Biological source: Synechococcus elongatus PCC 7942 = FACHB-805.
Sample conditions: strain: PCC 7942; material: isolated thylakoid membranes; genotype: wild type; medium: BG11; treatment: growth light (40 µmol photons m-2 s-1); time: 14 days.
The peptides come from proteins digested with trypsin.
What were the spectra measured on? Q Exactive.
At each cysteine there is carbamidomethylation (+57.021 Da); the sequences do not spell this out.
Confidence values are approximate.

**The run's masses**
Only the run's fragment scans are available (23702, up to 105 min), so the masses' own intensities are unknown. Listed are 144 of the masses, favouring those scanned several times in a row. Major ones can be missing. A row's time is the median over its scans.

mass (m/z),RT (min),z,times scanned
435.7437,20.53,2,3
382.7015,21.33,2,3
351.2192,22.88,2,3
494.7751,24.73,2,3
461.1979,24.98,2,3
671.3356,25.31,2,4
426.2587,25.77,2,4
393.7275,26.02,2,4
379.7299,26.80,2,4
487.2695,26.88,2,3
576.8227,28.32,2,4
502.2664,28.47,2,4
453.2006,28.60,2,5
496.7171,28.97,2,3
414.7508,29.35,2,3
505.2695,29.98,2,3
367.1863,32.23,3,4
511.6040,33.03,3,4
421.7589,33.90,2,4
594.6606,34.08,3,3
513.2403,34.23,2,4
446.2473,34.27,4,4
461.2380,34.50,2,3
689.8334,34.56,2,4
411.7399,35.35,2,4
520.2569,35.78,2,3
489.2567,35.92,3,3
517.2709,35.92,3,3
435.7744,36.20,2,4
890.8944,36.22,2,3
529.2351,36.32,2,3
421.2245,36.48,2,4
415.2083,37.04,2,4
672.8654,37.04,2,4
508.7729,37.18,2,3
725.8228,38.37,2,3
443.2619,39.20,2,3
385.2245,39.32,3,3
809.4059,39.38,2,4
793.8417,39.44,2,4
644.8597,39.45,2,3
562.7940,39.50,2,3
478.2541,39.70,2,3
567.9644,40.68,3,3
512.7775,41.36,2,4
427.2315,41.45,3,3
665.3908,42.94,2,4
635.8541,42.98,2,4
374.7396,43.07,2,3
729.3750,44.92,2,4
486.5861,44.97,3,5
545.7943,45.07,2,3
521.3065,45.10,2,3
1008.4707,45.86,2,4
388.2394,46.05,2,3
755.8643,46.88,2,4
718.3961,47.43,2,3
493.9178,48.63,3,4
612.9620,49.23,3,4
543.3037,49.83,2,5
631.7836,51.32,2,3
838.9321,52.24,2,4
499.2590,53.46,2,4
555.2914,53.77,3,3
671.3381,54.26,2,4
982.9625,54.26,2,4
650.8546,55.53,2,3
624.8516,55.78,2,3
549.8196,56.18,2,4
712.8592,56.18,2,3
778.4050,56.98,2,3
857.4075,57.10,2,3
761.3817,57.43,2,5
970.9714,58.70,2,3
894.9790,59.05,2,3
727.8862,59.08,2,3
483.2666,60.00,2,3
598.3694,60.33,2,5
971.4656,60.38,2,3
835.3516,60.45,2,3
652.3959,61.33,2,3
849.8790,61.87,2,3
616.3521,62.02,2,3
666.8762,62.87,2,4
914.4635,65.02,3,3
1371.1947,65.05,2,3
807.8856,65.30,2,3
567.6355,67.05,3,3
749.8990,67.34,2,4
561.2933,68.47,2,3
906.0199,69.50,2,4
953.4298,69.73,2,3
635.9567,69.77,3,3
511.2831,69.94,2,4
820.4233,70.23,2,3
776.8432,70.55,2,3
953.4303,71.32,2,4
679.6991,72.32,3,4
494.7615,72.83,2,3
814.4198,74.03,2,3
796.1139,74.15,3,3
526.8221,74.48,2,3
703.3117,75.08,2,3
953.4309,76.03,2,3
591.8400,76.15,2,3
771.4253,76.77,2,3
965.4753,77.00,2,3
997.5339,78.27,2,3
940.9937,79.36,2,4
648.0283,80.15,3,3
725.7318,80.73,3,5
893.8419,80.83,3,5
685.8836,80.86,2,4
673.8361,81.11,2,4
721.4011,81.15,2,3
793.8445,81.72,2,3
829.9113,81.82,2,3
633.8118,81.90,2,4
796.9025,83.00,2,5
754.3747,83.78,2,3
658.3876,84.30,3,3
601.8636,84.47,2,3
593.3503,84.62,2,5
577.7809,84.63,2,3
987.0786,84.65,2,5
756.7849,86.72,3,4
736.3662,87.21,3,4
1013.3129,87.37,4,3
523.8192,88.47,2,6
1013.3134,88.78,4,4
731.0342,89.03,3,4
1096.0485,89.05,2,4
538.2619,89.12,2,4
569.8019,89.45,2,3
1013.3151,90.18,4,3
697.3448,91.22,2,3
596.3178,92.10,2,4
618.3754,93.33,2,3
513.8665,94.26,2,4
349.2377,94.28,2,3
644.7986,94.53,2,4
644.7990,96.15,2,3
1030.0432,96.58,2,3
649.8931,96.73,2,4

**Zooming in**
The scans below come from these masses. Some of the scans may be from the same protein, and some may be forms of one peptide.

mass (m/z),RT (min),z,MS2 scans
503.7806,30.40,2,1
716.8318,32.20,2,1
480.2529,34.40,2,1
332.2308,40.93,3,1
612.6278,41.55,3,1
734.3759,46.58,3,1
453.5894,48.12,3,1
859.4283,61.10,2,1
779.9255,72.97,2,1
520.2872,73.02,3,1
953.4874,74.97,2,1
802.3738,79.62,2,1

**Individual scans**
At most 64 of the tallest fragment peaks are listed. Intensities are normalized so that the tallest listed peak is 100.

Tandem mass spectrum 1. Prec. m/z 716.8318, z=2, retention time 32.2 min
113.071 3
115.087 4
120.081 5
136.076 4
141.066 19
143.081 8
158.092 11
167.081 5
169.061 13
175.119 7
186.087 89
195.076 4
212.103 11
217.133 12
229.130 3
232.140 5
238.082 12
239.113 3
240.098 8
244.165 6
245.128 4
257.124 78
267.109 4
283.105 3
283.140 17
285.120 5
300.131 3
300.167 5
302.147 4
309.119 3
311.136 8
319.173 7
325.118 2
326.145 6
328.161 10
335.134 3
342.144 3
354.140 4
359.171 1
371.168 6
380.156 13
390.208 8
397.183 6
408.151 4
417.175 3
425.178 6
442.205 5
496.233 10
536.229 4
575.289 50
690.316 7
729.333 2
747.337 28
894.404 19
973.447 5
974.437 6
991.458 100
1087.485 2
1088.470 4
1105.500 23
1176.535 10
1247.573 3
What it could be:
1) ANAANPFGDGQASGR - 0.99
Source protein: UDP-N-acetylglucosamine 2-epimerase (non-hydrolyzing) (Synpcc7942_0552, Q31QT5)
Fragment assignments: 175.119 -> y1 +R, 232.140 -> y2 +G, 319.173 -> y3 +S, 390.208 -> y4 +A, 575.289 -> y6 +GQ, 690.316 -> y7 +D, 747.337 -> y8 +G, 894.404 -> y9 +F, 991.458 -> y10 +P, 496.233 -> y10++, 1105.500 -> y11 +N, 1176.535 -> y12 +A, 1247.573 -> y13 +A, 186.087 -> b2 +AN, 257.124 -> b3 +A, 328.161 -> b4 +A, 442.205 -> b5 +N, 302.147 -> y3-NH3, 729.333 -> y8-H2O, 973.447 -> y10-H2O, 974.437 -> y10-NH3, 1087.485 -> y11-H2O, 1088.470 -> y11-NH3, 169.061 -> b2-NH3, 239.113 -> b3-H2O, 240.098 -> b3-NH3, 311.136 -> b4-NH3, 425.178 -> b5-NH3, 158.092 -> a2, 229.130 -> a3, 300.167 -> a4, 115.087 -> int(AA-CO), 143.081 -> int(AA), 212.103 -> int(NP), 217.133 -> int(PF-CO), 245.128 -> int(PF), 283.140 -> int(ANP), 359.171 -> int(NPF), 371.168 -> int(NAAN), 417.175 -> int(PFGD), 120.081 -> immonium F

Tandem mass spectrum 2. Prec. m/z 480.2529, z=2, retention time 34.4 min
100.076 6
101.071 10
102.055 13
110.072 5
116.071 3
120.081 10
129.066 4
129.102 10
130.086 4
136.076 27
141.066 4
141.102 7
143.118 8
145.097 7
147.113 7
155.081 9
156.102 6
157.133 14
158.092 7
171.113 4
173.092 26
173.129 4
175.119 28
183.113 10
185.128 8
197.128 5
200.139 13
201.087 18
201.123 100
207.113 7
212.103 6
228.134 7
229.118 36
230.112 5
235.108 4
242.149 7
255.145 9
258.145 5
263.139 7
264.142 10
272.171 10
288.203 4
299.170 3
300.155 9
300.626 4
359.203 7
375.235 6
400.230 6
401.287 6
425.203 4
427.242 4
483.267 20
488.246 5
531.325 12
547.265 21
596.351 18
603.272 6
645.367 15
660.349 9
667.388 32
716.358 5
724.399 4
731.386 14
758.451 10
What it could be:
1) DLAIM[Oxidation]QPR - 0.99
Source protein: UDP-N-acetylglucosamine 2-epimerase (non-hydrolyzing) (Synpcc7942_0552, Q31QT5)
Fragment assignments: 175.119 -> y1 +R, 272.171 -> y2 +P, 400.230 -> y3 +Q, 547.265 -> y4 +M[Oxidation], 660.349 -> y5 +I, 731.386 -> y6 +A, 229.118 -> b2 +DL, 300.155 -> b3 +A, 158.092 -> y1-NH3, 255.145 -> y2-NH3, 483.267 -> y4-CH4SO, 596.351 -> y5-CH4SO, 667.388 -> y6-CH4SO, 201.123 -> a2, 101.071 -> immonium Q

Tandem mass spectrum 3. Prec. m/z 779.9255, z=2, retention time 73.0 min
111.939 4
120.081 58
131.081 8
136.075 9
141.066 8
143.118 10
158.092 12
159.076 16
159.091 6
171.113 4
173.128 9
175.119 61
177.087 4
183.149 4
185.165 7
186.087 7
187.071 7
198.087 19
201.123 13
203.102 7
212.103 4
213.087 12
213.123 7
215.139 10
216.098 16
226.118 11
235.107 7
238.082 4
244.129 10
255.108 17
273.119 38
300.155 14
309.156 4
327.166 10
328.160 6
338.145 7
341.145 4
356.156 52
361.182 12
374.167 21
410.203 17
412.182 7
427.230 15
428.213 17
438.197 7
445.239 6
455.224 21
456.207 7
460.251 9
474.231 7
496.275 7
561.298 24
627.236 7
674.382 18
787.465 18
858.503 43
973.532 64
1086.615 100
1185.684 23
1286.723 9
What it could be:
1) TGNTVIDALLTVADR - 0.99
Source protein: UDP-N-acetylglucosamine 2-epimerase (non-hydrolyzing) (Synpcc7942_0552, Q31QT5)
Fragment assignments: 175.119 -> y1 +R, 361.182 -> y3 +AD, 460.251 -> y4 +V, 561.298 -> y5 +T, 674.382 -> y6 +L, 787.465 -> y7 +L, 858.503 -> y8 +A, 973.532 -> y9 +D, 1086.615 -> y10 +I, 1185.684 -> y11 +V, 1286.723 -> y12 +T, 159.076 -> b2 +TG, 273.119 -> b3 +N, 374.167 -> b4 +T, 158.092 -> y1-NH3, 141.066 -> b2-H2O, 255.108 -> b3-H2O, 356.156 -> b4-H2O, 455.224 -> b5-H2O, 456.207 -> b5-NH3, 131.081 -> a2, 143.118 -> int(VA-CO), 171.113 -> int(VA), 173.128 -> int(TV-CO), 187.071 -> int(DA), 198.087 -> int(NT-H2O), 201.123 -> int(TV), 215.139 -> int(LT), 216.098 -> int(NT), 300.155 -> int(IDA)

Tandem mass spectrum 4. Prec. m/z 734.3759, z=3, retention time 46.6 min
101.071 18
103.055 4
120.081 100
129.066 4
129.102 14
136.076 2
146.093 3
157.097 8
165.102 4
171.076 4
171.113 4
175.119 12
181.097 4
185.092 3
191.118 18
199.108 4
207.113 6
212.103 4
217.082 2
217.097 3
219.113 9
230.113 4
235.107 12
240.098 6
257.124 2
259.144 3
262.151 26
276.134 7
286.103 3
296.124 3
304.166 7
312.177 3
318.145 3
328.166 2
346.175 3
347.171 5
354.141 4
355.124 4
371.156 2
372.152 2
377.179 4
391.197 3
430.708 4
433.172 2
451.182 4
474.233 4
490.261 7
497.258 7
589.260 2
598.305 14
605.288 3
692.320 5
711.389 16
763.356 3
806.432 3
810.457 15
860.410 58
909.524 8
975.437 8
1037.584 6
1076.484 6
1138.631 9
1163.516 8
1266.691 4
What it could be:
1) AFQQDPTFQTQVVLTGQHR - 0.99
Source protein: UDP-N-acetylglucosamine 2-epimerase (non-hydrolyzing) (Synpcc7942_0552, Q31QT5)
Fragment assignments: 175.119 -> y1 +R, 312.177 -> y2 +H, 497.258 -> y4 +GQ, 598.305 -> y5 +T, 711.389 -> y6 +L, 810.457 -> y7 +V, 909.524 -> y8 +V, 1037.584 -> y9 +Q, 1138.631 -> y10 +T, 1266.691 -> y11 +Q, 806.432 -> y14++ +PTF, 219.113 -> b2 +AF, 347.171 -> b3 +Q, 191.118 -> a2, 171.113 -> int(PT-CO), 181.097 -> int(PT-H2O), 199.108 -> int(PT), 212.103 -> int(QT-H2O), 230.113 -> int(QT), 257.124 -> int(QQ), 276.134 -> int(FQ), 328.166 -> int(PTF-H2O), 346.175 -> int(PTF), 372.152 -> int(QQD), 474.233 -> int(PTFQ), 101.071 -> immonium Q, 120.081 -> immonium F
Probable co-eluting peptide: GVFSTDPASDIDSR, charge 2, m/z 733.84; its peaks: 157.097 -> b2, 262.151 -> y2, 304.166 -> b3, 377.179 -> y3, 391.197 -> b4, 490.261 -> y4, 605.288 -> y5, 692.320 -> y6, 763.356 -> y7, 860.410 -> y8, 975.437 -> y9, 1076.484 -> y10, 1163.516 -> y11

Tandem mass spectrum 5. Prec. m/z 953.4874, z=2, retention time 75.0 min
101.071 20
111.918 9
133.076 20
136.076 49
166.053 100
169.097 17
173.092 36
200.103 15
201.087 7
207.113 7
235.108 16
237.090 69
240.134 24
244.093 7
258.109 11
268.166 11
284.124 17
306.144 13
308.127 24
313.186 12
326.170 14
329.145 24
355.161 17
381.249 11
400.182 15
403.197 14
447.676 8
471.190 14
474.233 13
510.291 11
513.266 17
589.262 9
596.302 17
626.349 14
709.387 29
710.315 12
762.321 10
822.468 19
What it could be:
1) IAQEALTLLQDPAAYAAM[Oxidation] - 0.90
Source protein: UDP-N-acetylglucosamine 2-epimerase (non-hydrolyzing) (Synpcc7942_0552, Q31QT5)
Fragment assignments: 166.053 -> y1 +M[Oxidation], 237.090 -> y2 +A, 308.127 -> y3 +A, 471.190 -> y4 +Y, 710.315 -> y7 +PAA, 313.186 -> b3 +IAQ, 513.266 -> b5 +EA, 626.349 -> b6 +L, 173.092 -> y2-CH4SO, 709.387 -> b7-H2O, 822.468 -> b8-H2O, 169.097 -> int(PA), 200.103 -> int(AQ), 201.087 -> int(EA), 207.113 -> int(AY-CO), 235.108 -> int(AY), 240.134 -> int(PAA), 244.093 -> int(QD), 258.109 -> int(QE), 284.124 -> int(DPA), 306.144 -> int(AAY), 329.145 -> int(AQE), 355.161 -> int(DPAA), 400.182 -> int(AQEA), 403.197 -> int(PAAY), 474.233 -> int(PAAYA), 101.071 -> immonium Q, 136.076 -> immonium Y

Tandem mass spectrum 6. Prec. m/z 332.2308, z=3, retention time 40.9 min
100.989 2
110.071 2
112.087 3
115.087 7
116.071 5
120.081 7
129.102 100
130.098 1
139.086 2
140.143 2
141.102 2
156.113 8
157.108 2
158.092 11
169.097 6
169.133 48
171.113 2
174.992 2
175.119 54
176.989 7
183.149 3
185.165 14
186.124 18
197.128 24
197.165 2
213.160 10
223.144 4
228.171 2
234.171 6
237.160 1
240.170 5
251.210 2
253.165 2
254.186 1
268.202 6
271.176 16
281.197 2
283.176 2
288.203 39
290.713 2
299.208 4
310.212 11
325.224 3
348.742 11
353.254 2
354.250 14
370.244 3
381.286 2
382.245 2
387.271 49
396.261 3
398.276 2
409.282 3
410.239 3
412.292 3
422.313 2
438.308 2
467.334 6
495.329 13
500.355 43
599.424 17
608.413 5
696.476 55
What it could be:
1) LGKPVLVLR - 0.99
Source protein: UDP-N-acetylglucosamine 2-epimerase (non-hydrolyzing) (Synpcc7942_0552, Q31QT5)
Fragment assignments: 175.119 -> y1 +R, 288.203 -> y2 +L, 387.271 -> y3 +V, 500.355 -> y4 +L, 599.424 -> y5 +V, 696.476 -> y6 +P, 348.742 -> y6++, 171.113 -> b2 +LG, 299.208 -> b3 +K, 396.261 -> b4 +P, 495.329 -> b5 +V, 608.413 -> b6 +L, 157.108 -> y1-H2O, 158.092 -> y1-NH3, 271.176 -> y2-NH3, 370.244 -> y3-NH3, 281.197 -> b3-H2O, 141.102 -> b3-H2O++, 467.334 -> a5, 169.133 -> int(PV-CO), 185.165 -> int(VL-CO), 186.124 -> int(GK), 197.128 -> int(PV), 213.160 -> int(VL), 283.176 -> int(GKP), 310.212 -> int(PVL), 325.224 -> int(KPV), 382.245 -> int(GKPV), 409.282 -> int(PVLV), 438.308 -> int(KPVL), 112.087 -> immonium R-NH3

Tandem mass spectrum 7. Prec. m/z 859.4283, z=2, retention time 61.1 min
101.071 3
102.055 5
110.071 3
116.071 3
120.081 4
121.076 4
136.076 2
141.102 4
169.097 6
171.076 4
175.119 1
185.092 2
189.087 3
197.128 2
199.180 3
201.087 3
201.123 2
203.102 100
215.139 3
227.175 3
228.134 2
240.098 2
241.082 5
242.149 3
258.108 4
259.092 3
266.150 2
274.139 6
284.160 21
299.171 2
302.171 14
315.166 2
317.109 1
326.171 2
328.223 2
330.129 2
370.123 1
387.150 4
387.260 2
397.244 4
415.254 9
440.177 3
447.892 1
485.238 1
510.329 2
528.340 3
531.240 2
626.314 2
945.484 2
What it could be:
1) STLLLTDSGGLQEEAPS - 0.90
Source protein: UDP-N-acetylglucosamine 2-epimerase (non-hydrolyzing) (Synpcc7942_0552, Q31QT5)
Fragment assignments: 203.102 -> y2 +PS, 274.139 -> y3 +A, 189.087 -> b2 +ST, 302.171 -> b3 +L, 415.254 -> b4 +L, 528.340 -> b5 +L, 945.484 -> b10, 185.092 -> y2-H2O, 171.076 -> b2-H2O, 284.160 -> b3-H2O, 397.244 -> b4-H2O, 510.329 -> b5-H2O, 387.260 -> a4, 141.102 -> int(AP-CO), 169.097 -> int(AP), 197.128 -> int(TL-H2O), 199.180 -> int(LL-CO), 201.087 -> int(EA), 215.139 -> int(TL), 227.175 -> int(LL), 228.134 -> int(GGL), 240.098 -> int(QE-H2O), 241.082 -> int(EE-H2O), 242.149 -> int(LQ), 258.108 -> int(QE), 259.092 -> int(EE), 299.171 -> int(GLQ), 315.166 -> int(SGGL), 317.109 -> int(DSGG), 328.223 -> int(TLL), 330.129 -> int(EEA), 387.150 -> int(QEE), 101.071 -> immonium Q, 102.055 -> immonium E

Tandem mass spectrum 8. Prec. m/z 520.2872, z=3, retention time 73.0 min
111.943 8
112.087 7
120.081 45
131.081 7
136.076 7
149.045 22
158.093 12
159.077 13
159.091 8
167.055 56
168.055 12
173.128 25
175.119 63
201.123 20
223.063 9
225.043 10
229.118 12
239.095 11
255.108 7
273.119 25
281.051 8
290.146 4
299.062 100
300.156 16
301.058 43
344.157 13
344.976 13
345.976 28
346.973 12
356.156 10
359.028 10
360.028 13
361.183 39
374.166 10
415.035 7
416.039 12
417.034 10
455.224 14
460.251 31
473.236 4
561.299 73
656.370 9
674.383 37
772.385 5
Same neutral mass as scan 3, in a different charge state and at about the same time. The peaks in common include scan 3's b2, b3, b4, y1, y3, y4, y5 and y6.
What it could be:
1) TGNTVIDALLTVADR - 0.99
Source protein: UDP-N-acetylglucosamine 2-epimerase (non-hydrolyzing) (Synpcc7942_0552, Q31QT5)
Fragment assignments: 175.119 -> y1 +R, 290.146 -> y2 +D, 361.183 -> y3 +A, 460.251 -> y4 +V, 561.299 -> y5 +T, 674.383 -> y6 +L, 159.077 -> b2 +TG, 273.119 -> b3 +N, 374.166 -> b4 +T, 473.236 -> b5 +V, 772.385 -> b8 +IDA, 158.093 -> y1-NH3, 344.157 -> y3-NH3, 656.370 -> y6-H2O, 255.108 -> b3-H2O, 356.156 -> b4-H2O, 455.224 -> b5-H2O, 131.081 -> a2, 173.128 -> int(TV-CO), 201.123 -> int(TV), 229.118 -> int(ID), 300.156 -> int(IDA), 112.087 -> immonium R-NH3

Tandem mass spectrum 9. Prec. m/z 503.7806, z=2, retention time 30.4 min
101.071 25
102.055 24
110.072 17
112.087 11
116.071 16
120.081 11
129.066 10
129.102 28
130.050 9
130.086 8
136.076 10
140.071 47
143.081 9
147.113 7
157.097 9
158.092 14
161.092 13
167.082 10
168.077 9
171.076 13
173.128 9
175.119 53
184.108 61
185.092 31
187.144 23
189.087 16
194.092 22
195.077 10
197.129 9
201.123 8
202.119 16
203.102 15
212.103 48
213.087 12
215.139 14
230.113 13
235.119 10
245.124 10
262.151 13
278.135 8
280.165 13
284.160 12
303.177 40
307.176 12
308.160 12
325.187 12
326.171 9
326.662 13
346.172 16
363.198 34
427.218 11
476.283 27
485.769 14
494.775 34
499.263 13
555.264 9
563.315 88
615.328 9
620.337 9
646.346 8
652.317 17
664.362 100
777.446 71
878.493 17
What it could be:
1) QTLTSITSR - 0.99
Source protein: UDP-N-acetylglucosamine 2-epimerase (non-hydrolyzing) (Synpcc7942_0552, Q31QT5)
Fragment assignments: 175.119 -> y1 +R, 262.151 -> y2 +S, 363.198 -> y3 +T, 476.283 -> y4 +I, 563.315 -> y5 +S, 664.362 -> y6 +T, 777.446 -> y7 +L, 878.493 -> y8 +T, 230.113 -> b2 +QT, 158.092 -> y1-NH3, 245.124 -> y2-NH3, 346.172 -> y3-NH3, 646.346 -> y6-H2O, 212.103 -> b2-H2O, 213.087 -> b2-NH3, 325.187 -> b3-H2O, 326.171 -> b3-NH3, 427.218 -> b4-NH3, 101.071 -> a1, 202.119 -> a2, 494.775 -> prec-H2O++, 161.092 -> int(TS-CO), 171.076 -> int(TS-H2O), 173.128 -> int(SI-CO), 187.144 -> int(TL-CO), 189.087 -> int(TS), 197.129 -> int(TL-H2O), 201.123 -> int(SI), 215.139 -> int(TL), 112.087 -> immonium R-NH3

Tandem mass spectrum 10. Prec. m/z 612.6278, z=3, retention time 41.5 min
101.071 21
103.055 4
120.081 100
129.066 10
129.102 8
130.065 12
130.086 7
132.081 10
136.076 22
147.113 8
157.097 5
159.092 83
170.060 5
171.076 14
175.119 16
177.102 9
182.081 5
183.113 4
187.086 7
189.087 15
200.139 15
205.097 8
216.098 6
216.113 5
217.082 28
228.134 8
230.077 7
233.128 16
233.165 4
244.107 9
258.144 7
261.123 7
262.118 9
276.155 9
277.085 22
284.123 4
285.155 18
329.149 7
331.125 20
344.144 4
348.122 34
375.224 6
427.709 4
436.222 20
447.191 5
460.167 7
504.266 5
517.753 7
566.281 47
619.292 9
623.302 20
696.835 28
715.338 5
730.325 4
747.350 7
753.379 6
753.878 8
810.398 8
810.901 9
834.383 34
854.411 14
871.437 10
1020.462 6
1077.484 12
What it could be:
1) TDNLFNPYPEEANRR - 0.99
Source protein: UDP-N-acetylglucosamine 2-epimerase (non-hydrolyzing) (Synpcc7942_0552, Q31QT5)
Fragment assignments: 175.119 -> y1 +R, 871.437 -> y7, 436.222 -> y7++, 517.753 -> y8++ +Y, 566.281 -> y9++ +P, 623.302 -> y10++ +N, 696.835 -> y11++ +F, 753.379 -> y12++ +L, 810.398 -> y13++ +N, 217.082 -> b2 +TD, 331.125 -> b3 +N, 854.411 -> y7-NH3, 427.709 -> y7-NH3++, 189.087 -> a2, 200.139 -> int(NL-CO), 228.134 -> int(NL), 230.077 -> int(DN), 233.128 -> int(PY-CO), 261.123 -> int(PY), 262.118 -> int(FN), 120.081 -> immonium F, 136.076 -> immonium Y, 753.878 -> y12++ isotope, 810.901 -> y13++ isotope

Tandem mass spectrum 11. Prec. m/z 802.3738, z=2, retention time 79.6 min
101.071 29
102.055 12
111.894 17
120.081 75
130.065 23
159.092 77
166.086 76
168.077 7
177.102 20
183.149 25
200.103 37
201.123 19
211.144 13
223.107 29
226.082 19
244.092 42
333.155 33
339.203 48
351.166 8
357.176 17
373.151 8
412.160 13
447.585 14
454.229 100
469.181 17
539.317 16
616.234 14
What it could be:
1) ENWGEPLQDIAQGF - 0.90
Source protein: UDP-N-acetylglucosamine 2-epimerase (non-hydrolyzing) (Synpcc7942_0552, Q31QT5)
Fragment assignments: 166.086 -> y1 +F, 223.107 -> y2 +G, 351.166 -> y3 +Q, 244.092 -> b2 +EN, 616.234 -> b5 +WGE, 333.155 -> y3-H2O, 226.082 -> b2-H2O, 412.160 -> b3-H2O, 469.181 -> b4-H2O, 102.055 -> a1, 183.149 -> int(PL-CO), 200.103 -> int(AQ), 211.144 -> int(PL), 339.203 -> int(PLQ), 357.176 -> int(LQD), 373.151 -> int(WGE), 454.229 -> int(PLQD), 101.071 -> immonium Q, 120.081 -> immonium F, 159.092 -> immonium W

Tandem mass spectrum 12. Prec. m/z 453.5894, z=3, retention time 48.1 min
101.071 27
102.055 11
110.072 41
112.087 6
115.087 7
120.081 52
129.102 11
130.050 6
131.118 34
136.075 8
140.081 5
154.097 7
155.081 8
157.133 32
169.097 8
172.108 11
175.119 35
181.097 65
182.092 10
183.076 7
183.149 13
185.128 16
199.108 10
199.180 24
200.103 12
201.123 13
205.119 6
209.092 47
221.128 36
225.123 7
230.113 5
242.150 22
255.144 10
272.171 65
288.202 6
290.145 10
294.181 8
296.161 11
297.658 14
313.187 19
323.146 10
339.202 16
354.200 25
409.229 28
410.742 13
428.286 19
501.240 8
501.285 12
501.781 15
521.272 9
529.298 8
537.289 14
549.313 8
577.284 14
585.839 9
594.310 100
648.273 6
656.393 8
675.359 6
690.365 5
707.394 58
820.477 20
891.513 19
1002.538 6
What it could be:
1) EPLQALLGQHPR - 0.99
Source protein: UDP-N-acetylglucosamine 2-epimerase (non-hydrolyzing) (Synpcc7942_0552, Q31QT5)
Fragment assignments: 175.119 -> y1 +R, 272.171 -> y2 +P, 409.229 -> y3 +H, 205.119 -> y3++, 537.289 -> y4 +Q, 594.310 -> y5 +G, 297.658 -> y5++, 707.394 -> y6 +L, 354.200 -> y6++, 820.477 -> y7 +L, 410.742 -> y7++, 891.513 -> y8 +A, 255.144 -> y2-NH3, 577.284 -> y5-NH3, 690.365 -> y6-NH3, 1002.538 -> y9-NH3, 501.781 -> y9-NH3++, 209.092 -> b2-H2O, 521.272 -> b5-H2O, 102.055 -> a1, 199.108 -> a2, 157.133 -> int(AL-CO), 172.108 -> int(QA-CO), 185.128 -> int(AL), 200.103 -> int(QA), 242.150 -> int(LQ), 313.187 -> int(LQA), 323.146 -> int(GQH), 339.202 -> int(PLQ), 101.071 -> immonium Q, 110.072 -> immonium H, 112.087 -> immonium R-NH3

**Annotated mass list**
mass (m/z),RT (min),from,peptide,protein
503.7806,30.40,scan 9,QTLTSITSR,UDP-N-acetylglucosamine 2-epimerase (non-hydrolyzing) (Q31QT5)
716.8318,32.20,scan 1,ANAANPFGDGQASGR,UDP-N-acetylglucosamine 2-epimerase (non-hydrolyzing) (Q31QT5)
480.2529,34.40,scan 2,DLAIM[Oxidation]QPR,UDP-N-acetylglucosamine 2-epimerase (non-hydrolyzing) (Q31QT5)
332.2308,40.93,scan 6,LGKPVLVLR,UDP-N-acetylglucosamine 2-epimerase (non-hydrolyzing) (Q31QT5)
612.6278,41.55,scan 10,TDNLFNPYPEEANRR,UDP-N-acetylglucosamine 2-epimerase (non-hydrolyzing) (Q31QT5)
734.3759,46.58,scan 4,AFQQDPTFQTQVVLTGQHR,UDP-N-acetylglucosamine 2-epimerase (non-hydrolyzing) (Q31QT5)
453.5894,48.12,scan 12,EPLQALLGQHPR,UDP-N-acetylglucosamine 2-epimerase (non-hydrolyzing) (Q31QT5)
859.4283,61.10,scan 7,STLLLTDSGGLQEEAPS,UDP-N-acetylglucosamine 2-epimerase (non-hydrolyzing) (Q31QT5)
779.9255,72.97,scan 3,TGNTVIDALLTVADR,UDP-N-acetylglucosamine 2-epimerase (non-hydrolyzing) (Q31QT5)
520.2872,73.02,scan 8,TGNTVIDALLTVADR,UDP-N-acetylglucosamine 2-epimerase (non-hydrolyzing) (Q31QT5)
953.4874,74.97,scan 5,IAQEALTLLQDPAAYAAM[Oxidation],UDP-N-acetylglucosamine 2-epimerase (non-hydrolyzing) (Q31QT5)
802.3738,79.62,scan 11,ENWGEPLQDIAQGF,UDP-N-acetylglucosamine 2-epimerase (non-hydrolyzing) (Q31QT5)

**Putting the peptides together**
- Scans 1, 2, 3, 4, 5, 6, 7, 8, 9, 10, 11 and 12: 11 peptides of UDP-N-acetylglucosamine 2-epimerase (non-hydrolyzing) (Synpcc7942_0552, Q31QT5). These scans cover residues 27-45, 62-78, 127-141, 173-187, 212-225, 249-260, 279-304 and 328-360 of its 372 residues.